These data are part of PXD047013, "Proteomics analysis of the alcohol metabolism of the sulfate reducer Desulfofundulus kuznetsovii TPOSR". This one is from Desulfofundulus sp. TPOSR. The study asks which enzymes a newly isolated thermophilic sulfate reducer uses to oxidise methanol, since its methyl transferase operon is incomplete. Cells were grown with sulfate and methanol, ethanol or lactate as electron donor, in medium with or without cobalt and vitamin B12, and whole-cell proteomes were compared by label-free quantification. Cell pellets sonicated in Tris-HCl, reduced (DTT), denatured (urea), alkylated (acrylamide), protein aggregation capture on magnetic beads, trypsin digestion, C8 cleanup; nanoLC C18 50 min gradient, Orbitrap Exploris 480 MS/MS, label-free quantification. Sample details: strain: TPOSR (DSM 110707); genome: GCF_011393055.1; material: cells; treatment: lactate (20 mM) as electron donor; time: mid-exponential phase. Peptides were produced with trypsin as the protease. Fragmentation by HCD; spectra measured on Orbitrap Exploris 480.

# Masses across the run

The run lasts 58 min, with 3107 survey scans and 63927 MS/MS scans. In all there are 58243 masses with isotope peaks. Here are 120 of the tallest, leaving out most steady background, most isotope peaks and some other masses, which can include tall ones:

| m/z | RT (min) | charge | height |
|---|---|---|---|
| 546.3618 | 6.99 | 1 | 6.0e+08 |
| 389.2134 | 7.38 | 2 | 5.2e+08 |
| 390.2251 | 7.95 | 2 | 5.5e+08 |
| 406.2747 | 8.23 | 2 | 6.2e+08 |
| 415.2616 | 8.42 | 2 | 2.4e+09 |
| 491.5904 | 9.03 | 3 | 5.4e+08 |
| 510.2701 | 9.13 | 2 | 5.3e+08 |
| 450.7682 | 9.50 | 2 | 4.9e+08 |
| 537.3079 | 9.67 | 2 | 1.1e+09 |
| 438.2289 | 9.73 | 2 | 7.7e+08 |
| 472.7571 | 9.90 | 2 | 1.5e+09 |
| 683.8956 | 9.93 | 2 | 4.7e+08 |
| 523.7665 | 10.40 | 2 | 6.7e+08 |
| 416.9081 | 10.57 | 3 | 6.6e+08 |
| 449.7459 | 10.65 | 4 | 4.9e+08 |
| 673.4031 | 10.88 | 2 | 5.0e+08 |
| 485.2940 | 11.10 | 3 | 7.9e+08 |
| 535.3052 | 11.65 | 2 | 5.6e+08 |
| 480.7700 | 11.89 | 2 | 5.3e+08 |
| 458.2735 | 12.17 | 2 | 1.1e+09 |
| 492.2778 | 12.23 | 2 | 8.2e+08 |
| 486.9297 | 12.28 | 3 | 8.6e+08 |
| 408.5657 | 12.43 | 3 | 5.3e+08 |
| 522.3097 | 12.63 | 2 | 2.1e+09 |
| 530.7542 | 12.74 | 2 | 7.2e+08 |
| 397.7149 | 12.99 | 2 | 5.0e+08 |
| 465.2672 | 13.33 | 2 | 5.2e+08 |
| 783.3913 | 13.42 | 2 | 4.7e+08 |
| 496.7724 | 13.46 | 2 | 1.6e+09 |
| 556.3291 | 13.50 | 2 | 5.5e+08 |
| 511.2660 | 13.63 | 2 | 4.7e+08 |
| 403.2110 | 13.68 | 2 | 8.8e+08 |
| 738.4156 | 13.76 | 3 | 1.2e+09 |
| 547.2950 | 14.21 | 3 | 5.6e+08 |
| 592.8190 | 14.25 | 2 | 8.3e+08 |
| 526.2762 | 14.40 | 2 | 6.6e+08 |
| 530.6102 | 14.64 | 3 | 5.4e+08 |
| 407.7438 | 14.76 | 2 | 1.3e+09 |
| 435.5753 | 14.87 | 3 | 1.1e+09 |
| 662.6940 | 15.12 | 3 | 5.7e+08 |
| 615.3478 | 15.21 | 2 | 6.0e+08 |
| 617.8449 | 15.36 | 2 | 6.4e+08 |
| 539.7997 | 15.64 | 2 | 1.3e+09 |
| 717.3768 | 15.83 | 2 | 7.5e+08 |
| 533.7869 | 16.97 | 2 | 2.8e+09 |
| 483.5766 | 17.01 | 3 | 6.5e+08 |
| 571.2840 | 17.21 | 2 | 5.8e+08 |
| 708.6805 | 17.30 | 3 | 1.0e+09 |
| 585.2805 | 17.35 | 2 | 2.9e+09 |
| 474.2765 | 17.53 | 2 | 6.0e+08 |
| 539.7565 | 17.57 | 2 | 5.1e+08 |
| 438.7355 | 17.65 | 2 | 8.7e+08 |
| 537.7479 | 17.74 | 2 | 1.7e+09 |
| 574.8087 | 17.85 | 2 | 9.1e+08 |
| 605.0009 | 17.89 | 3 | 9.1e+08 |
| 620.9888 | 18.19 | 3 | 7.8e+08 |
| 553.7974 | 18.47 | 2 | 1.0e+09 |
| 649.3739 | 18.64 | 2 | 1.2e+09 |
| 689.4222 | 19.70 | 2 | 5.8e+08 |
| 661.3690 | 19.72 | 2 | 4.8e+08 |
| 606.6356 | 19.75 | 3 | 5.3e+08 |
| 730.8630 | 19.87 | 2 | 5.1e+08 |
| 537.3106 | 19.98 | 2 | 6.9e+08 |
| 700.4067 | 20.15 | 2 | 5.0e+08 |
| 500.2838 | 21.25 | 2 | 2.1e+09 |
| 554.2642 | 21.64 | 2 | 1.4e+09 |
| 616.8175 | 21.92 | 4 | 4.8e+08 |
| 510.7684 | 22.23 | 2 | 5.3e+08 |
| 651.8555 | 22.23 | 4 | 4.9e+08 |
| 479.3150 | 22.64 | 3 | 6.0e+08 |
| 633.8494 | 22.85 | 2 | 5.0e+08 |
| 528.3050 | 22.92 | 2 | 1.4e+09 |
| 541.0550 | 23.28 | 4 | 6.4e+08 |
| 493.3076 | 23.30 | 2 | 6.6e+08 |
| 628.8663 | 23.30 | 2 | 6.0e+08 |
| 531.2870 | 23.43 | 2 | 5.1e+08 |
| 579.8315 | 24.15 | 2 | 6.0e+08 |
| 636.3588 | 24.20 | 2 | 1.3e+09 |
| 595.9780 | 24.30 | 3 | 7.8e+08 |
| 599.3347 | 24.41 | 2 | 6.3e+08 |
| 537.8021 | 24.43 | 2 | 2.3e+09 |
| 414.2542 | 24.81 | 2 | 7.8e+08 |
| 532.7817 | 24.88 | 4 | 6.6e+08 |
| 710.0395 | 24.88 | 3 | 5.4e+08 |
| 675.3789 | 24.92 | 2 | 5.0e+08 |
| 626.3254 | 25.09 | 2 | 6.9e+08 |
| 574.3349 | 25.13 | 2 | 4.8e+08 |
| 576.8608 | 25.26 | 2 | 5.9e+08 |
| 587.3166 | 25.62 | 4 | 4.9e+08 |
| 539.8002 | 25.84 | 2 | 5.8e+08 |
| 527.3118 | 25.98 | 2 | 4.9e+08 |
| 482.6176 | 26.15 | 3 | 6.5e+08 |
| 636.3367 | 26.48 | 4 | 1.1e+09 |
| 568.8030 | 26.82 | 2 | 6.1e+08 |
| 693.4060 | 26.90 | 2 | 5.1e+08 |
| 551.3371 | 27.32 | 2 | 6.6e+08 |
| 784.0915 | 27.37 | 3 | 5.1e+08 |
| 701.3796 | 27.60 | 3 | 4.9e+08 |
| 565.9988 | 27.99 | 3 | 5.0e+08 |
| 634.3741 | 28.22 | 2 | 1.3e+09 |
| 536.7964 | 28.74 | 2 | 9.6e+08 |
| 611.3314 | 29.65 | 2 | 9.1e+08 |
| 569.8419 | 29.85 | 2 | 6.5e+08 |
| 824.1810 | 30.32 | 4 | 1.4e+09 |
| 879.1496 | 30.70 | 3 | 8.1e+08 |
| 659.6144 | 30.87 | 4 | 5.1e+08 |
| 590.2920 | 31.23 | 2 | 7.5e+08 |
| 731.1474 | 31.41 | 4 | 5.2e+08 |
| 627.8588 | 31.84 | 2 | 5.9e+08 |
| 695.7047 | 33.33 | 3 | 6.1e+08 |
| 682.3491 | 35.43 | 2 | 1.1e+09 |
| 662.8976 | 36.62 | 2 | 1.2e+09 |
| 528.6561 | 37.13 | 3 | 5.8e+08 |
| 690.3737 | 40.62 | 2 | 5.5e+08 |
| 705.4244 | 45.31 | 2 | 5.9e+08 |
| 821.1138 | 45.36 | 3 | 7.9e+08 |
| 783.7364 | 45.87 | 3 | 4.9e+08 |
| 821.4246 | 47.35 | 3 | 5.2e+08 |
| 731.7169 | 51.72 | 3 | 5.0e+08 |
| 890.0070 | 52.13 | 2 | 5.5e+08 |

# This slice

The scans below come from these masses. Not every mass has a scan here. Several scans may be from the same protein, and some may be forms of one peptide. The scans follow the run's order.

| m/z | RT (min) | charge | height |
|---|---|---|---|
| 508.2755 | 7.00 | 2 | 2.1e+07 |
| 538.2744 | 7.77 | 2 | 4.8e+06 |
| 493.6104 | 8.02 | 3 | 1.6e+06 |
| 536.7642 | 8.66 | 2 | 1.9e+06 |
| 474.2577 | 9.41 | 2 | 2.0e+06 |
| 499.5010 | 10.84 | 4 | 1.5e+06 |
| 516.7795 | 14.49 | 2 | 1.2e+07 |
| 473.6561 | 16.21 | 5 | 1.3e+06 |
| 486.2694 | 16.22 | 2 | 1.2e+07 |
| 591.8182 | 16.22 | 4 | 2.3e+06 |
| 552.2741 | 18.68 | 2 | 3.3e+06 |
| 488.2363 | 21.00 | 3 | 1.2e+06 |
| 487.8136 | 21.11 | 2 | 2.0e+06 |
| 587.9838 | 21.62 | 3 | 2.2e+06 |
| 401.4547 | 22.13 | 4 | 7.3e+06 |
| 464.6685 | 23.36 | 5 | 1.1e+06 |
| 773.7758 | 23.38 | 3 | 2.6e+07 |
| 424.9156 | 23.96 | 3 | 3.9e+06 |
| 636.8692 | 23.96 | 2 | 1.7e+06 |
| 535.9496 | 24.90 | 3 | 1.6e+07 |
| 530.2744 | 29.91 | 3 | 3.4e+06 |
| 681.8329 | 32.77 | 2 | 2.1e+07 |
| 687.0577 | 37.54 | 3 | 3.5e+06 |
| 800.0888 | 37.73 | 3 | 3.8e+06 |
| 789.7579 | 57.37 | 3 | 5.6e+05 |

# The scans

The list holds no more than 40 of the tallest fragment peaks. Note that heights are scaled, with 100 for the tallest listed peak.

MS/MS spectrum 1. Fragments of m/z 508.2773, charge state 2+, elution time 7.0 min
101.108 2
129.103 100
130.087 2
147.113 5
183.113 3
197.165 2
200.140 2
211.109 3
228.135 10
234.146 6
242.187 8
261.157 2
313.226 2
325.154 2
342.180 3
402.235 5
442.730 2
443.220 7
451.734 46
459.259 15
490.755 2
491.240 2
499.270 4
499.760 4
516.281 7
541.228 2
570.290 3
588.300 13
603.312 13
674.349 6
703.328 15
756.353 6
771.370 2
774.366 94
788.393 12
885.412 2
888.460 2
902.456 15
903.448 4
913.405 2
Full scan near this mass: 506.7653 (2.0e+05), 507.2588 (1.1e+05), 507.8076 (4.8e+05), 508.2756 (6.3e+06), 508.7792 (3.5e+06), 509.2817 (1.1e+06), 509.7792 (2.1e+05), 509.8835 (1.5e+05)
Likeliest peptide: IKADEGPASK
Probability correct: 99%
From: Carbon monoxide dehydrogenase (cooS, A0A6N7ILX0, Desulfofundulus thermobenzoicus)
Peak identities:
101.108 → K immonium
129.103 → y1-H2O
130.087 → y1-NH3
147.113 → y1
200.140 → KA internal
234.146 → y2
242.187 → b2
313.226 → b3
402.235 → y4
442.730 → y9-H2O++
443.220 → y9-NH3++
451.734 → y9++
459.259 → y5
499.270 → precursor-H2O++
499.760 → precursor-NH3++
570.290 → y6-H2O
588.300 → y6
703.328 → y7
756.353 → y8-H2O
774.366 → y8
902.456 → y9
Apparently also in the isolation window: LNNASGPTGGK (2+, m/z 508.26): b2 228.135, y3 261.157, b3 342.180, y6 516.281, y7 603.312, y8 674.349, y9 788.393

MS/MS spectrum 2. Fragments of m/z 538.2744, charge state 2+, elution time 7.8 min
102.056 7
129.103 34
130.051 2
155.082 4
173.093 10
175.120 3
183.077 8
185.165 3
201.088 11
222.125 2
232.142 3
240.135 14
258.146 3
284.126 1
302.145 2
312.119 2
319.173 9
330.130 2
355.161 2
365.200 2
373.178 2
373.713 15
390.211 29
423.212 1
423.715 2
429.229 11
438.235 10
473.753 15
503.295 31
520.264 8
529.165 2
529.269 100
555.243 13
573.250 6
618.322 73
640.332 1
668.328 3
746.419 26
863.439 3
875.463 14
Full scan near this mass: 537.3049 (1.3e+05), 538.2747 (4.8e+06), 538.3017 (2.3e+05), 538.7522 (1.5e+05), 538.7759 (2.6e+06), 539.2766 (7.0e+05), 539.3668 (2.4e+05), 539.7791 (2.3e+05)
Likeliest peptide: KEAEIDNTR
Probability correct: 35%
From: Ribonuclease Y (rny, A0A6N7IRY7, Desulfofundulus thermobenzoicus), if the peptide is right
Peak identities:
102.056 → E immonium
173.093 → EA-CO internal
175.120 → y1
183.077 → EA-H2O internal
201.088 → EA internal
240.135 → b2-H2O
258.146 → b2
312.119 → EAE-H2O internal
330.130 → EAE internal
373.178 → y3-NH3
390.211 → y3
529.269 → precursor-H2O++
618.322 → y5
668.328 → b6-H2O

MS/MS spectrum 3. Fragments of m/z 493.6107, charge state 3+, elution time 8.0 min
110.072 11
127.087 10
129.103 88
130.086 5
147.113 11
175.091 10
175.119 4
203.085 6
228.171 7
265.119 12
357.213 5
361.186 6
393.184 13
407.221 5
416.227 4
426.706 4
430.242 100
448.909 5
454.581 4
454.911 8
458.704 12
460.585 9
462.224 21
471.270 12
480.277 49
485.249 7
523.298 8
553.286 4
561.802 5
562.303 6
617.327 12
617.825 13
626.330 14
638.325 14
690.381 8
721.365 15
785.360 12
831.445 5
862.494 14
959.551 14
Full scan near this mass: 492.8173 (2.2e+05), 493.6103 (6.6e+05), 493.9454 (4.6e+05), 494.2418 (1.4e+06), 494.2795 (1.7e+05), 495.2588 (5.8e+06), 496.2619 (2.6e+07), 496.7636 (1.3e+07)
Likeliest peptide: VKEYPPERPVHK
Probability correct: 99%
From: NADPH-dependent glutamate synthase beta chain (SAMN02745219_00786, A0A1M6CWT1, Desulfofundulus thermosubterraneus)
Peak identities:
110.072 → H immonium
129.103 → y1-H2O
130.086 → y1-NH3
147.113 → y1
228.171 → b2
357.213 → b3
460.585 → y11+++
471.270 → y8-H2O++
480.277 → y8++
553.286 → y9-NH3++
561.802 → y9++
562.303 → y9++ iso1
617.327 → b5
617.825 → y10-NH3++
626.330 → y10++
690.381 → y11++
862.494 → y7
959.551 → y8

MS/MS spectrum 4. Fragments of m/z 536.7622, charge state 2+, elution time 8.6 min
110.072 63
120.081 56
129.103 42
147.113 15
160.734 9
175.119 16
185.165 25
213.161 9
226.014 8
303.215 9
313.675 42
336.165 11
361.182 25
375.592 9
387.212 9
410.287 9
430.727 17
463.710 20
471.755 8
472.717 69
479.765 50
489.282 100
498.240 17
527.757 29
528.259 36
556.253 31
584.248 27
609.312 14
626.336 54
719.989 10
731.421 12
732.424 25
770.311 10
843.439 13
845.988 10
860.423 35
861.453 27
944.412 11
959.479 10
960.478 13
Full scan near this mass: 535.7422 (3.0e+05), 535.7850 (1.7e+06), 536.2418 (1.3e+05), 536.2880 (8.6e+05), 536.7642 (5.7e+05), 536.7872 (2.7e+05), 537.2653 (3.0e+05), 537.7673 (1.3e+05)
Likeliest peptide: (-17.03)-QTSFHGERK
Probability correct: 95%
From: Molybdopterin oxidoreductase Fe4S4 domain-containing protein (SAMN02745219_03253, A0A1M6LVR9, Desulfofundulus thermosubterraneus)
Peak identities:
110.072 → H immonium
120.081 → F immonium
129.103 → y1-H2O
147.113 → y1
303.215 → y2
313.675 → y5++
387.212 → y6++
430.727 → y7++
463.710 → b8++
489.282 → y4
527.757 → precursor-H2O++
528.259 → precursor-NH3++
556.253 → a5
584.248 → b5
609.312 → y5-NH3
626.336 → y5
770.311 → b7
860.423 → y7

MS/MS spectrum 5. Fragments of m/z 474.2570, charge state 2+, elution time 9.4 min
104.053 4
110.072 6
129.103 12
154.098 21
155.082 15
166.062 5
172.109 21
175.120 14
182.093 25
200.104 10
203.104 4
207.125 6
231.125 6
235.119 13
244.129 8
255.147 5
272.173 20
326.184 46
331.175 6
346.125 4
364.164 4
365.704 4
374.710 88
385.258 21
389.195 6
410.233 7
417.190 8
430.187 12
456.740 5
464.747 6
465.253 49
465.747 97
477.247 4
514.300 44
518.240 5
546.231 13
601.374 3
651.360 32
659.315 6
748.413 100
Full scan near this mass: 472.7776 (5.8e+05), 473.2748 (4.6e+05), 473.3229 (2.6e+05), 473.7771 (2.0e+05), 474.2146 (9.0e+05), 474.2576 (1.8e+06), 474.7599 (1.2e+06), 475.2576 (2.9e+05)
Likeliest peptide: QAPHEIPR
Probability correct: 99%
From: NADPH-dependent glutamate synthase beta chain (SAMN02745219_00786, A0A1M6CWT1, Desulfofundulus thermosubterraneus)
Peak identities:
110.072 → H immonium
172.109 → a2
175.120 → y1
182.093 → b2-H2O
200.104 → b2
207.125 → PH-CO internal
235.119 → PH internal
255.147 → y2-NH3
272.173 → y2
326.184 → y5++
364.164 → PHE internal
365.704 → y6-H2O++
374.710 → y6++
385.258 → y3
410.233 → y7++
417.190 → b4-NH3
465.253 → precursor-H2O++
465.747 → precursor-NH3++
477.247 → PHEI internal
514.300 → y4
546.231 → b5-NH3
651.360 → y5
659.315 → b6-NH3
748.413 → y6

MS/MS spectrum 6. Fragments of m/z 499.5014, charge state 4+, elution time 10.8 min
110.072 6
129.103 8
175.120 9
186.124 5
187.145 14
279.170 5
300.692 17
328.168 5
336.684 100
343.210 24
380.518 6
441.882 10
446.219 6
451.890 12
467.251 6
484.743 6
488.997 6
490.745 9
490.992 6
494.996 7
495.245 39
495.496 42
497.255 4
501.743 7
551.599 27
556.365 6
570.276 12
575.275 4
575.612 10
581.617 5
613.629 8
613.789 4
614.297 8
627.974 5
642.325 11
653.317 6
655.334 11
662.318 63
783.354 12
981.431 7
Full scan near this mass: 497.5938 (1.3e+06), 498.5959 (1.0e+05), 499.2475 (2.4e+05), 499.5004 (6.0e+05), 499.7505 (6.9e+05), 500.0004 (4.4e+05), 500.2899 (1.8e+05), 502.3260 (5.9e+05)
Likeliest peptide: no reliable match

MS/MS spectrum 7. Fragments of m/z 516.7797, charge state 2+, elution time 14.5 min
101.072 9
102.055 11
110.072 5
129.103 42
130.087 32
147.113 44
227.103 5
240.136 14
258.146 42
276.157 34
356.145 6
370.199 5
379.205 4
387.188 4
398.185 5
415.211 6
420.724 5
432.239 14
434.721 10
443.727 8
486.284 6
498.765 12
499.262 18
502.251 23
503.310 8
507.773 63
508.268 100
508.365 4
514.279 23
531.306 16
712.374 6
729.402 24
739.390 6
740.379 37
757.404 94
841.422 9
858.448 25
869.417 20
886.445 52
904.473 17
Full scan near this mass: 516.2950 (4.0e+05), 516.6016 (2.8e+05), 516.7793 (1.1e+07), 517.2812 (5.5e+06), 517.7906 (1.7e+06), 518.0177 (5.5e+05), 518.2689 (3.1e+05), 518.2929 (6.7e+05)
Likeliest peptide: QFRVPEEK
Probability correct: 99%
From: NADPH-dependent glutamate synthase beta chain (SAMN02745219_00786, A0A1M6CWT1, Desulfofundulus thermosubterraneus)
Peak identities:
101.072 → a1
102.055 → E immonium
129.103 → y1-H2O
130.087 → y1-NH3
147.113 → y1
227.103 → PE internal
258.146 → y2-H2O
276.157 → y2
356.145 → PEE internal
370.199 → b6-H2O++
379.205 → b6++
387.188 → y3-H2O
415.211 → b3-NH3
432.239 → b3
434.721 → b7-H2O++
443.727 → b7++
502.251 → y4
503.310 → a4
507.773 → precursor-H2O++
508.268 → precursor-NH3++
514.279 → b4-NH3
531.306 → b4
729.402 → a6
739.390 → b6-H2O
740.379 → b6-NH3
757.404 → b6
858.448 → a7
869.417 → b7-NH3
886.445 → b7

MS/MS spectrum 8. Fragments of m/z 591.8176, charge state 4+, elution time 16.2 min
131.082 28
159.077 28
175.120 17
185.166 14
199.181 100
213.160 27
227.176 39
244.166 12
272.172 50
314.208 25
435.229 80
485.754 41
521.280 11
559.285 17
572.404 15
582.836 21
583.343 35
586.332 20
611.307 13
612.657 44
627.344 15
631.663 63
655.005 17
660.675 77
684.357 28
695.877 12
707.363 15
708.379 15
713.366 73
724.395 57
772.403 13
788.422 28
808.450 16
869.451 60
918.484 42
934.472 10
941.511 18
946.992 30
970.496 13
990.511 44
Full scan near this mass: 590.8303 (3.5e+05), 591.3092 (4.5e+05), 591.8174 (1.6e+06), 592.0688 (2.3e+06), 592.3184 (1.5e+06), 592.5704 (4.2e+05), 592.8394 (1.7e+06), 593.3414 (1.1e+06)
Likeliest peptide: ILSASGPYQGHLVRPSDGKEPR
Probability correct: 99%
From: NADPH-dependent glutamate synthase beta chain (SAMN02745219_00786, A0A1M6CWT1, Desulfofundulus thermosubterraneus)
Peak identities:
131.082 → SA-CO internal
159.077 → SA internal
175.120 → y1
185.166 → LV-CO internal
199.181 → a2
213.160 → LV internal
227.176 → b2
272.172 → y2
314.208 → b3
521.280 → y9++
586.332 → y5
612.657 → b18+++
631.663 → y17+++
660.675 → y18+++
684.357 → y19+++
695.877 → y12++
713.366 → y20+++
724.395 → y13++
788.422 → y14++
918.484 → b18++
946.992 → y17++
990.511 → y18++

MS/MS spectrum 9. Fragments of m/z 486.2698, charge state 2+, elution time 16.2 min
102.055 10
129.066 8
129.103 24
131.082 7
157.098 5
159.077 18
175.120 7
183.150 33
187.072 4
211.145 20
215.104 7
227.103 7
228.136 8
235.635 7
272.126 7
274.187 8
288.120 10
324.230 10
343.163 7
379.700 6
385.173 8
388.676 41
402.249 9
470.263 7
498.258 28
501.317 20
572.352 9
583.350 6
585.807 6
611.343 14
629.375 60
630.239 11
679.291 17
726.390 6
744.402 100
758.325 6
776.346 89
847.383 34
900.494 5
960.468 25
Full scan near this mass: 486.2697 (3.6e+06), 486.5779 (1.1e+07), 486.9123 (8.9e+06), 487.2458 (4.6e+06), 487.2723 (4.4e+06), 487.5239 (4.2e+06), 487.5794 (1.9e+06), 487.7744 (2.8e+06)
Likeliest peptide: AGVDGAVNIR
Probability correct: 99%
From: NADPH-dependent glutamate synthase beta chain (SAMN02745219_00786, A0A1M6CWT1, Desulfofundulus thermosubterraneus)
Peak identities:
129.066 → b2
175.120 → y1
228.136 → b3
272.126 → GVD internal
343.163 → b4
402.249 → y3
501.317 → y4
572.352 → y5
629.375 → y6
726.390 → y7-H2O
744.402 → y7
900.494 → y9

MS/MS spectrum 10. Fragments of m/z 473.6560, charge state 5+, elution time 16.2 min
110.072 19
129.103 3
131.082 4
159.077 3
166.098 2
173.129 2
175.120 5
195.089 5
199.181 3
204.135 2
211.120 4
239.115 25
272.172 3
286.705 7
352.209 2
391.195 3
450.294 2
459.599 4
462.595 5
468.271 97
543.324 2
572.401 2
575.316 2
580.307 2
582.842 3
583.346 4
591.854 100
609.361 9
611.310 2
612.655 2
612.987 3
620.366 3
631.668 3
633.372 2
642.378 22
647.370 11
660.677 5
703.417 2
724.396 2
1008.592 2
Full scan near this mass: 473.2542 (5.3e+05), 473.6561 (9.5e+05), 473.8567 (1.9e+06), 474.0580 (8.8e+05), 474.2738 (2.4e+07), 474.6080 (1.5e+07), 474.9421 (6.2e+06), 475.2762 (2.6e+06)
The same neutral mass as scan 8, in a different charge state and at about the same time. Recurring here: that scan's b18+++, y1, y2, y13++, y17+++ and y18+++.
Likeliest peptide: ILSASGPYQGHLVRPSDGKEPR
Probability correct: 90%
From: NADPH-dependent glutamate synthase beta chain (SAMN02745219_00786, A0A1M6CWT1, Desulfofundulus thermosubterraneus)
Peak identities:
110.072 → H immonium
175.120 → y1
199.181 → a2
272.172 → y2
580.307 → y15+++
612.655 → b18+++
612.987 → b18+++ iso1
631.668 → y17+++
660.677 → y18+++
724.396 → y13++

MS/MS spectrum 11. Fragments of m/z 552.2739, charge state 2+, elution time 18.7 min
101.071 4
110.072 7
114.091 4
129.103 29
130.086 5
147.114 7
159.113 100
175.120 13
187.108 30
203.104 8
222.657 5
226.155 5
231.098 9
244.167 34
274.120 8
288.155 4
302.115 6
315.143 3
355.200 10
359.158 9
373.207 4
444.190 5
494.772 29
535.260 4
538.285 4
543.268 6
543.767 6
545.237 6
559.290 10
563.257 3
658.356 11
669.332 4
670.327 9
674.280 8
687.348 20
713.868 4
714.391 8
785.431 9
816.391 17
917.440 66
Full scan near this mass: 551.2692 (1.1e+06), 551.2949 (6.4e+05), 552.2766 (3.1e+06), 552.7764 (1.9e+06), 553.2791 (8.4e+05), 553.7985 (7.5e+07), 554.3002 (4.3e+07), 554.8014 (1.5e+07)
Likeliest peptide: SVTEQWEPK
Probability correct: 99%
From: Methyl-viologen-reducing hydrogenase, delta subunit (SAMN02745219_00918, A0A1M6DI77, Desulfofundulus thermosubterraneus)
Peak identities:
101.071 → Q immonium
129.103 → y1-H2O
130.086 → y1-NH3
147.114 → y1
159.113 → a2
187.108 → b2
203.104 → TE-CO internal
226.155 → y2-H2O
231.098 → TE internal
244.167 → y2
288.155 → b3
355.200 → y3-H2O
359.158 → TEQ internal
373.207 → y3
444.190 → EQW internal
543.268 → precursor-H2O++
543.767 → precursor-H2O++ iso1
545.237 → TEQW internal
559.290 → y4
669.332 → y5-H2O
670.327 → y5-NH3
687.348 → y5
816.391 → y6
917.440 → y7

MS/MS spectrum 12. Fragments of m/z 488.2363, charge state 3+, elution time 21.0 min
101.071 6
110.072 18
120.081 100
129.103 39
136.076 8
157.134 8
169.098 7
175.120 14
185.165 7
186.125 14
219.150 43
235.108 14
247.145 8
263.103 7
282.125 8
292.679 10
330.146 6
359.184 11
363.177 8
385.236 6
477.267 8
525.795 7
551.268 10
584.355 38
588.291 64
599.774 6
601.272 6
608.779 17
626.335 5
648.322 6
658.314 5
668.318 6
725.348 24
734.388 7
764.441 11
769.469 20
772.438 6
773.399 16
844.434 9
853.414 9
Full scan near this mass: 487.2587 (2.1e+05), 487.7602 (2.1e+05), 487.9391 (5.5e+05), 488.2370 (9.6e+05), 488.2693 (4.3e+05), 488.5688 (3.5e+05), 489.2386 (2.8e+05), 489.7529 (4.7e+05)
Likeliest peptide: FVDFTQHPNW(+15.99)R
Probability correct: 70%
Alternative assignments: FVDFTQHP(+15.99)NWR (5%)
Positional isomers that this scan does not fully resolve.
From: Phosphoribosylformylglycinamidine synthase subunit PurQ (purQ, A0A1M6J4J2, Desulfofundulus thermosubterraneus), if the peptide is right
Peak identities (first sequence):
101.071 → Q immonium
110.072 → H immonium
120.081 → F immonium
175.120 → y1
219.150 → a2
235.108 → DF-CO internal
247.145 → b2
263.103 → DF internal
359.184 → y2-H2O
363.177 → y5++
551.268 → y8++
588.291 → y4
599.774 → y9-H2O++
608.779 → y9++
658.314 → y10++
725.348 → y5
853.414 → y6

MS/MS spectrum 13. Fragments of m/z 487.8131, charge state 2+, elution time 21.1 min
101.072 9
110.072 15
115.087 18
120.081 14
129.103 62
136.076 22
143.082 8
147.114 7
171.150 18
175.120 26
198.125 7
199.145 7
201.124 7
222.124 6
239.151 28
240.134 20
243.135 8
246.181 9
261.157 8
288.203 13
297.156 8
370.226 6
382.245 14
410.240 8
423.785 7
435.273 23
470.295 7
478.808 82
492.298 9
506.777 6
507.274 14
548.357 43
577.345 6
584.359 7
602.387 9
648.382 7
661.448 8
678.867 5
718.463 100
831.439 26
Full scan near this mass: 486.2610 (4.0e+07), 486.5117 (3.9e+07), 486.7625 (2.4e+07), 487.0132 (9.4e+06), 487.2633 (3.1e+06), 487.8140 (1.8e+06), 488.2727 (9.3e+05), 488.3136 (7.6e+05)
Likeliest peptide: QKGIIFIR
Probability correct: 99%
From: a variant or close relative of NADPH-dependent glutamate synthase beta chain (SAMN02745219_00786, A0A1M6CWT1, Desulfofundulus thermosubterraneus)
Peak identities:
101.072 → a1
120.081 → F immonium
175.120 → y1
239.151 → b2-H2O
240.134 → b2-NH3
288.203 → y2
297.156 → b3-NH3
410.240 → b4-NH3
423.785 → y7++
435.273 → y3
478.808 → precursor-H2O++
548.357 → y4
661.448 → y5
718.463 → y6

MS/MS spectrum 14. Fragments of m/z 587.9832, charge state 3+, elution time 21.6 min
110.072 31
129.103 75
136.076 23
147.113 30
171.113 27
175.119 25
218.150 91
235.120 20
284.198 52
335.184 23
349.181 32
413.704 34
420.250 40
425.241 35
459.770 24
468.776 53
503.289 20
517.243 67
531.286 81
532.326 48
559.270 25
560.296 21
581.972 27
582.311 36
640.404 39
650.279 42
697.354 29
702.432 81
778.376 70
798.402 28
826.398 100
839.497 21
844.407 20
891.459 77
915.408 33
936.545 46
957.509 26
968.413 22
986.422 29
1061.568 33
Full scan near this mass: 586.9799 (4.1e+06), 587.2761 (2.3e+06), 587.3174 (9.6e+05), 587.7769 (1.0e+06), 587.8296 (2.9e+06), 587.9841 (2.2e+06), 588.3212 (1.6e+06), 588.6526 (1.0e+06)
Likeliest peptide: RQQFHEPHGLPIFR
Probability correct: 99%
From: Phosphoribosylformylglycinamidine synthase subunit PurQ (purQ, A0A1M6J4J2, Desulfofundulus thermosubterraneus)
Peak identities:
110.072 → H immonium
175.119 → y1
349.181 → b5++
413.704 → b6++
420.250 → y7++
468.776 → y8++
532.326 → y4
559.270 → b9++
560.296 → b4
582.311 → precursor-NH3+++
697.354 → b5
702.432 → y6
798.402 → a6
826.398 → b6
839.497 → y7
936.545 → y8

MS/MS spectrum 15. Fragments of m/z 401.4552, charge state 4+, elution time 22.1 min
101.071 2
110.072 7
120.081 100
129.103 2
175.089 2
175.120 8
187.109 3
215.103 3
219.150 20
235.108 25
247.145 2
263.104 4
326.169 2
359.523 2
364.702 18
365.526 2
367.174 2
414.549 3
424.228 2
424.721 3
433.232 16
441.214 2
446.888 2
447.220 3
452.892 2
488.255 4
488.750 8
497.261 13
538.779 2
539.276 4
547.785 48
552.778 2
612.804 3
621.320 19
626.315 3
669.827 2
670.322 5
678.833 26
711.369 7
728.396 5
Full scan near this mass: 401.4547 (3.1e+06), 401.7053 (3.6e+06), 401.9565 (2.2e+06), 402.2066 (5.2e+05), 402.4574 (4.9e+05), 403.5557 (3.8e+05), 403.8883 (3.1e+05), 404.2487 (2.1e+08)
Likeliest peptide: FVDFTQHPNWRR
Probability correct: 99%
From: Phosphoribosylformylglycinamidine synthase subunit PurQ (purQ, A0A1M6J4J2, Desulfofundulus thermosubterraneus)
Peak identities:
101.071 → Q immonium
110.072 → H immonium
120.081 → F immonium
175.120 → y1
187.109 → VD-CO internal
215.103 → VD internal
219.150 → a2
235.108 → DF-CO internal
247.145 → b2
263.104 → DF internal
364.702 → y5++
365.526 → y8+++
367.174 → TQH internal
414.549 → y9+++
424.721 → y6-NH3++
433.232 → y6++
452.892 → y10+++
488.750 → y7-NH3++
497.261 → y7++
538.779 → y8-H2O++
539.276 → y8-NH3++
547.785 → y8++
612.804 → y9-NH3++
621.320 → y9++
669.827 → y10-H2O++
670.322 → y10-NH3++
678.833 → y10++
711.369 → y5-NH3
728.396 → y5

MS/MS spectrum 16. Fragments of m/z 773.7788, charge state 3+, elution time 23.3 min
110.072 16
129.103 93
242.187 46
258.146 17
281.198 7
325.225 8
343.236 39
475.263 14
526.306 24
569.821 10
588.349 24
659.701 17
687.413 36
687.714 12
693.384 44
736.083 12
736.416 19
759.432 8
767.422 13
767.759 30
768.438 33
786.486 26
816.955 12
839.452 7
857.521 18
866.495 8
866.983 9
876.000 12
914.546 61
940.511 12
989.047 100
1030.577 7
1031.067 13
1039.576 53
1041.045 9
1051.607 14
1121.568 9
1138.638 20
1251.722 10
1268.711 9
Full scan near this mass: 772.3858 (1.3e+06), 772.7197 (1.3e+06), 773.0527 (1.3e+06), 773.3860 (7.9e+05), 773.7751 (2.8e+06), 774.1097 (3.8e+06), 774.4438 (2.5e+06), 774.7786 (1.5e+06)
Likeliest peptide: IKTPEKELEISHGAVVLATGAR
Probability correct: 99%
From: NADPH-dependent glutamate synthase beta chain (SAMN02745219_00786, A0A1M6CWT1, Desulfofundulus thermosubterraneus)
Peak identities:
110.072 → H immonium
242.187 → b2
258.146 → EK internal
325.225 → b3-H2O
343.236 → b3
475.263 → y5
526.306 → y11++
569.821 → y12++
588.349 → y6
659.701 → y19+++
687.413 → y7
693.384 → y20+++
736.083 → y21+++
736.416 → y21+++ iso1
767.422 → b14++
786.486 → y8
816.955 → b15++
857.521 → y9
866.495 → b16++
876.000 → y17++
914.546 → y10
940.511 → y18++
989.047 → y19++
1039.576 → y20++
1051.607 → y11
1138.638 → y12
1251.722 → y13
1268.711 → b11

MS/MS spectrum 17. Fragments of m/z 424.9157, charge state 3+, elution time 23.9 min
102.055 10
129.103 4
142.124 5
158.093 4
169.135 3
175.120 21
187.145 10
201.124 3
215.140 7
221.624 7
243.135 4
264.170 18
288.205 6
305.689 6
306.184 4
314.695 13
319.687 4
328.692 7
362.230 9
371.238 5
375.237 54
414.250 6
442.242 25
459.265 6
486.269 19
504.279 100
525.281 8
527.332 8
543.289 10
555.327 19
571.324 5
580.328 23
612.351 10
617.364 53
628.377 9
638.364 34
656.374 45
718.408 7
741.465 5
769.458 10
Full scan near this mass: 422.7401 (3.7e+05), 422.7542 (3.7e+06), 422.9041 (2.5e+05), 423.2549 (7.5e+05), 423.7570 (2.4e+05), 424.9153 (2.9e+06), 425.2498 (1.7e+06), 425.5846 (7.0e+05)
Likeliest peptide: LGRDITLESLR
Probability correct: 99%
From: NADPH-dependent glutamate synthase beta chain (SAMN02745219_00786, A0A1M6CWT1, Desulfofundulus thermosubterraneus)
Peak identities:
102.055 → E immonium
158.093 → y1-NH3
175.120 → y1
187.145 → IT-CO internal
201.124 → SL internal
215.140 → IT internal
221.624 → b4++
243.135 → LE internal
288.205 → y2
319.687 → b6-H2O++
328.692 → b6++
375.237 → y3
414.250 → a4
442.242 → b4
486.269 → y4-H2O
504.279 → y4
527.332 → a5
555.327 → b5
571.324 → y10-H2O++
580.328 → y10++
617.364 → y5
628.377 → a6
638.364 → b6-H2O
656.374 → b6
718.408 → y6
741.465 → a7
769.458 → b7

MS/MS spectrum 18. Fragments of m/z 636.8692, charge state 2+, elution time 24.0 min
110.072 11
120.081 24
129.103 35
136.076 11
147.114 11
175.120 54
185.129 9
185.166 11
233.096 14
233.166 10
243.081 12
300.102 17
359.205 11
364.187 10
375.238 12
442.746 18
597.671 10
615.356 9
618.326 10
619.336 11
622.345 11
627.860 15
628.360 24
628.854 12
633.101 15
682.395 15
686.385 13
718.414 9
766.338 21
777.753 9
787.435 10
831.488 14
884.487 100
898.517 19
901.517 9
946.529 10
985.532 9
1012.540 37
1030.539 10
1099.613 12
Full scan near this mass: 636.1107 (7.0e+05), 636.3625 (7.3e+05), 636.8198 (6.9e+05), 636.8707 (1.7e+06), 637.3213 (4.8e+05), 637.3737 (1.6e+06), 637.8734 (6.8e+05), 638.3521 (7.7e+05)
Same neutral mass as scan 17, at another charge and at about the same time. Shared peaks include scan 17's y1, y3 and y6.
Likeliest peptide: LGRDITLESLR
Probability correct: 99%
From: NADPH-dependent glutamate synthase beta chain (SAMN02745219_00786, A0A1M6CWT1, Desulfofundulus thermosubterraneus)
Peak identities:
175.120 → y1
375.238 → y3
627.860 → precursor-H2O++
628.360 → precursor-NH3++
718.414 → y6
831.488 → y7
946.529 → y8
985.532 → b9

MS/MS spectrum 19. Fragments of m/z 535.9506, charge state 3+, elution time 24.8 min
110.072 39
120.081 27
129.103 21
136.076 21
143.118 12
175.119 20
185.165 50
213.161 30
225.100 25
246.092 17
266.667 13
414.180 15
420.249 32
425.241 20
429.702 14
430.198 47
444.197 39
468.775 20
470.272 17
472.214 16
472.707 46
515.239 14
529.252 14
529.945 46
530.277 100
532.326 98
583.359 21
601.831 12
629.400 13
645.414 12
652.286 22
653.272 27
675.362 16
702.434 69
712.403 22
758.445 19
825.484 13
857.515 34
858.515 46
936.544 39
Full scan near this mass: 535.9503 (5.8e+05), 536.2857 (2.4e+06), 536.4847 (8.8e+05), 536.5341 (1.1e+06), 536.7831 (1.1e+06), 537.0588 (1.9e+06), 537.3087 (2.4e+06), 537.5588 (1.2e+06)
Against scan 14, this peptide measures about 156.10 Da lighter. Recurring here: scan 14's y1, y4, y6, y7++, y8 and y8++.
Likeliest peptide: QQFHEPHGLPIFR
Probability correct: 99%
From: Phosphoribosylformylglycinamidine synthase subunit PurQ (purQ, A0A1M6J4J2, Desulfofundulus thermosubterraneus)
Peak identities:
110.072 → H immonium
120.081 → F immonium
175.119 → y1
266.667 → y4++
414.180 → FHE internal
420.249 → y7++
444.197 → b7-NH3++
468.775 → y8++
472.214 → b8-H2O++
472.707 → b8-NH3++
529.252 → b9-NH3++
529.945 → precursor-H2O+++
530.277 → precursor-NH3+++
532.326 → y4
601.831 → y10++
645.414 → y5
652.286 → b5-H2O
653.272 → b5-NH3
675.362 → y11++
702.434 → y6
936.544 → y8
Apparently also in the isolation window: MNLEITPPR (2+, m/z 535.79): b2 246.092, y4 470.272, y5 583.359, y6 712.403, y7 825.484

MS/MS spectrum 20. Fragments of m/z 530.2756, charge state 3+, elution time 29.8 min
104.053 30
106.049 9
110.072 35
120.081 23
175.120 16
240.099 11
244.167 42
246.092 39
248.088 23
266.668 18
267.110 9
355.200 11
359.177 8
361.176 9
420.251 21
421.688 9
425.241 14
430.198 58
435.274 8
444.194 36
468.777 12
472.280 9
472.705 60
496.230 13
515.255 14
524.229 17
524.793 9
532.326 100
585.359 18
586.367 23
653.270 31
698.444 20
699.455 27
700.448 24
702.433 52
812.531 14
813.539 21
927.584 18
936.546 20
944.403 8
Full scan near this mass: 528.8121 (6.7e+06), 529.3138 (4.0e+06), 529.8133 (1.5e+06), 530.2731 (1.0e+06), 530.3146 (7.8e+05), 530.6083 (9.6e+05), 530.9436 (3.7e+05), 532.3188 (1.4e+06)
Against scan 19, this peptide measures about 17.02 Da lighter. The peaks in common include scan 19's y1, y4, y4++, y6, y7++, y8 and y8++.
Likeliest peptide: (-17.03)-QQFHEPHGLPIFR
Probability correct: 99%
From: Phosphoribosylformylglycinamidine synthase subunit PurQ (purQ, A0A1M6J4J2, Desulfofundulus thermosubterraneus)
Peak identities:
110.072 → H immonium
120.081 → F immonium
175.120 → y1
240.099 → b2
266.668 → y4++
267.110 → HE internal
359.177 → a3
420.251 → y7++
435.274 → y3
444.194 → b7++
468.777 → y8++
472.705 → b8++
496.230 → a4
524.229 → b4
532.326 → y4
653.270 → b5
702.433 → y6
936.546 → y8
944.403 → b8

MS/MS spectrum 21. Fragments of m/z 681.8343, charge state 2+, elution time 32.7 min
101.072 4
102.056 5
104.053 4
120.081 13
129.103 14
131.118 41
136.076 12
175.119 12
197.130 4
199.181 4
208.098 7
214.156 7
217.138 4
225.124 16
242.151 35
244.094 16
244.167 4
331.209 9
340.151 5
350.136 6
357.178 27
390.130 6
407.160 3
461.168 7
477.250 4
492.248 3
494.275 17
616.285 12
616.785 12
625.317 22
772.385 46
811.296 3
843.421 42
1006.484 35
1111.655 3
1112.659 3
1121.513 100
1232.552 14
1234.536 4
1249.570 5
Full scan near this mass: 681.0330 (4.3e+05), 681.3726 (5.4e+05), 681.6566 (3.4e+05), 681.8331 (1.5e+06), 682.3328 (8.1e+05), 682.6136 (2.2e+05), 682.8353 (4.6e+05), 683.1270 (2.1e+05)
Likeliest peptide: LQDYAFMYGVR
Probability correct: 99%
From: Molybdopterin oxidoreductase Fe4S4 domain-containing protein (SAMN02745219_03253, A0A1M6LVR9, Desulfofundulus thermosubterraneus)
Peak identities:
101.072 → Q immonium
104.053 → M immonium
120.081 → F immonium
136.076 → Y immonium
175.119 → y1
214.156 → a2
225.124 → b2-NH3
242.151 → b2
244.094 → QD internal
331.209 → y3
340.151 → b3-NH3
350.136 → DYA internal
357.178 → b3
407.160 → QDY internal
477.250 → y4-NH3
494.275 → y4
616.285 → y10-H2O++
616.785 → y10-H2O++ iso1
625.317 → y5
772.385 → y6
843.421 → y7
1006.484 → y8
1121.513 → y9
1232.552 → y10-NH3
1249.570 → y10

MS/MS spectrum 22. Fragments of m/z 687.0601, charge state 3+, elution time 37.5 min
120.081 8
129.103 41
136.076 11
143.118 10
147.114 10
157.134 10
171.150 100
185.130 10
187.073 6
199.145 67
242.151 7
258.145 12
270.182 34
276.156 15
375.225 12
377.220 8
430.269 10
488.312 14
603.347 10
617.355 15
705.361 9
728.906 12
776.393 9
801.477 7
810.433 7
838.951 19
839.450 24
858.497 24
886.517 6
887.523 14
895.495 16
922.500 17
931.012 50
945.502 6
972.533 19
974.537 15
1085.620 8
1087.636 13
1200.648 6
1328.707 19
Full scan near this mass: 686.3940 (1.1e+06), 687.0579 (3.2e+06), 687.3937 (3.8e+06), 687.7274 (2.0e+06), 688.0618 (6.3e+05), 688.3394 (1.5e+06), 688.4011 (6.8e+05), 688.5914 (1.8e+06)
Likeliest peptide: VK(+42.01)AGQVLAYIDAREIKDK
Probability correct: 50%
From: HlyD family efflux transporter periplasmic adaptor subunit (GFC01_04545, A0A6N7INK4, Desulfofundulus thermobenzoicus), if the peptide is right
Peak identities:
129.103 → y1-H2O
136.076 → Y immonium
143.118 → K(ac) immonium
147.114 → y1
270.182 → b2
895.495 → y16++
972.533 → b9
974.537 → y8
1085.620 → b10
1200.648 → b11

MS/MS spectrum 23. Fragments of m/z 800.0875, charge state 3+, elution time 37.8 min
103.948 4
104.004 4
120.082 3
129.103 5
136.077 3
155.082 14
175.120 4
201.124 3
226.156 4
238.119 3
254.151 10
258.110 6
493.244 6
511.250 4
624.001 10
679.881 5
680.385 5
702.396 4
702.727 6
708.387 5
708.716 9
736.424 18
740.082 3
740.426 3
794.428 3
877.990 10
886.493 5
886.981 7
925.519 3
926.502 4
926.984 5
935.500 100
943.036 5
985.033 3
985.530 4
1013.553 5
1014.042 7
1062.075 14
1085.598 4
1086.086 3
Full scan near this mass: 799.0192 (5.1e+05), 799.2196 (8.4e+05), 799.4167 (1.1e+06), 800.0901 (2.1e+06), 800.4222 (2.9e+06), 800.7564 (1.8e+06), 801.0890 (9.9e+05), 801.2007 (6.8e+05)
Likeliest peptide: SSTPGVPGEDLPGVEQGISFLRR
Probability correct: 90%
From: NADPH-dependent glutamate synthase beta chain (SAMN02745219_00786, A0A1M6CWT1, Desulfofundulus thermosubterraneus)
Peak identities:
120.082 → F immonium
155.082 → PG internal
175.120 → y1
201.124 → IS internal
254.151 → PGV internal
258.110 → b3-H2O
511.250 → b6-H2O
679.881 → y12++
680.385 → y12++ iso1
708.387 → y20+++
708.716 → y20+++ iso1
736.424 → y13++
886.981 → y16++
926.502 → y17-H2O++
926.984 → y17-NH3++
935.500 → y17++
985.033 → y18++
985.530 → y18++ iso1
1013.553 → y19++
1062.075 → y20++

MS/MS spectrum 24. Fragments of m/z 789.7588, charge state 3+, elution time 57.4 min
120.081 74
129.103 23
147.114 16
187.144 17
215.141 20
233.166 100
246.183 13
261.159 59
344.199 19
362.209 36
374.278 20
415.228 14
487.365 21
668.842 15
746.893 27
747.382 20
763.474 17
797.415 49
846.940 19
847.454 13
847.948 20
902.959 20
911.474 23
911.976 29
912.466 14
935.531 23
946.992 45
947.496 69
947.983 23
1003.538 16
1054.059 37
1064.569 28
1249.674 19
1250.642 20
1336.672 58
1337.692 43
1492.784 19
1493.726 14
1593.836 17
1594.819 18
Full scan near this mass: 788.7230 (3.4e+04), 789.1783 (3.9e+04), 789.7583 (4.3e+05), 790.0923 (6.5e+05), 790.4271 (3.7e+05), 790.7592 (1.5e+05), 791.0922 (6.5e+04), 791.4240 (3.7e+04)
Likeliest peptide: no confident match

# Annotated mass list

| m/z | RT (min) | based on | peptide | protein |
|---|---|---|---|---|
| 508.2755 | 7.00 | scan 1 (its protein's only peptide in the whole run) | IKADEGPASK | cooS (rests on one peptide) |
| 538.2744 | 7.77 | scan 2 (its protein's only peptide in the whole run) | KEAEIDNTR (only a guess) | rny, if the peptide is right (rests on one peptide) |
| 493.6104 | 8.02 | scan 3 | VKEYPPERPVHK | NADPH-dependent glutamate synthase beta chain (A0A1M6CWT1) |
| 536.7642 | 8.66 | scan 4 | (-17.03)-QTSFHGERK | Molybdopterin oxidoreductase Fe4S4 domain-containing protein (A0A1M6LVR9) |
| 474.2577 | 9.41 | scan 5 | QAPHEIPR | NADPH-dependent glutamate synthase beta chain (A0A1M6CWT1) |
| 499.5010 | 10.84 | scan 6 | unknown | - |
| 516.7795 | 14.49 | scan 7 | QFRVPEEK | NADPH-dependent glutamate synthase beta chain (A0A1M6CWT1) |
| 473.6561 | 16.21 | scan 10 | ILSASGPYQGHLVRPSDGKEPR | NADPH-dependent glutamate synthase beta chain (A0A1M6CWT1) |
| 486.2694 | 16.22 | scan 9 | AGVDGAVNIR | NADPH-dependent glutamate synthase beta chain (A0A1M6CWT1) |
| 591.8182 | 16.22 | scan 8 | ILSASGPYQGHLVRPSDGKEPR | NADPH-dependent glutamate synthase beta chain (A0A1M6CWT1) |
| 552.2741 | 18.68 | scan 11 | SVTEQWEPK | Methyl-viologen-reducing hydrogenase, delta subunit (A0A1M6DI77) |
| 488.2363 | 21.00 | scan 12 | FVDFTQHPNW(+15.99)R (uncertain) | purQ, if the peptide is right |
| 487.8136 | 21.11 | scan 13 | QKGIIFIR | a variant or close relative of NADPH-dependent glutamate synthase beta chain (A0A1M6CWT1) |
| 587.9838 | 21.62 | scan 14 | RQQFHEPHGLPIFR | purQ |
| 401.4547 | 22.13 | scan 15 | FVDFTQHPNWRR | purQ |
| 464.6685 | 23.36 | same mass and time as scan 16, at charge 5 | IKTPEKELEISHGAVVLATGAR | NADPH-dependent glutamate synthase beta chain (A0A1M6CWT1) |
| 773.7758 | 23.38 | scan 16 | IKTPEKELEISHGAVVLATGAR | NADPH-dependent glutamate synthase beta chain (A0A1M6CWT1) |
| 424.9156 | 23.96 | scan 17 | LGRDITLESLR | NADPH-dependent glutamate synthase beta chain (A0A1M6CWT1) |
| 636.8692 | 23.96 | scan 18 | LGRDITLESLR | NADPH-dependent glutamate synthase beta chain (A0A1M6CWT1) |
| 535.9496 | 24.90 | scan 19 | QQFHEPHGLPIFR | purQ |
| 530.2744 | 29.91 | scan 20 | (-17.03)-QQFHEPHGLPIFR | purQ |
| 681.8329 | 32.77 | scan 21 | LQDYAFMYGVR | Molybdopterin oxidoreductase Fe4S4 domain-containing protein (A0A1M6LVR9) |
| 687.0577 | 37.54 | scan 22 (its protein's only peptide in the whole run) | VK(+42.01)AGQVLAYIDAREIKDK (only a guess) | HlyD family efflux transporter periplasmic adaptor subunit (A0A6N7INK4), if the peptide is right (rests on one peptide) |
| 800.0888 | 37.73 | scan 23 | SSTPGVPGEDLPGVEQGISFLRR | NADPH-dependent glutamate synthase beta chain (A0A1M6CWT1) |
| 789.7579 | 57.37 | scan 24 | unknown | - |

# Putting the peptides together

- Scans 3, 5, 7, 8, 9, 10, 13, 16, 17, 18 and 23: 9 peptides of NADPH-dependent glutamate synthase beta chain (SAMN02745219_00786, A0A1M6CWT1, Desulfofundulus thermosubterraneus) or of its close relatives.
- Scans 4 and 21: 2 peptides of Molybdopterin oxidoreductase Fe4S4 domain-containing protein (SAMN02745219_03253, A0A1M6LVR9, Desulfofundulus thermosubterraneus). These scans cover residues 111-130 of its 311 residues.
- Scans 14, 15, 19 and 20: 3 peptides of Phosphoribosylformylglycinamidine synthase subunit PurQ (purQ, A0A1M6J4J2, Desulfofundulus thermosubterraneus). These scans cover residues 226-250 of its 259 residues. Scan 12 may belong here too.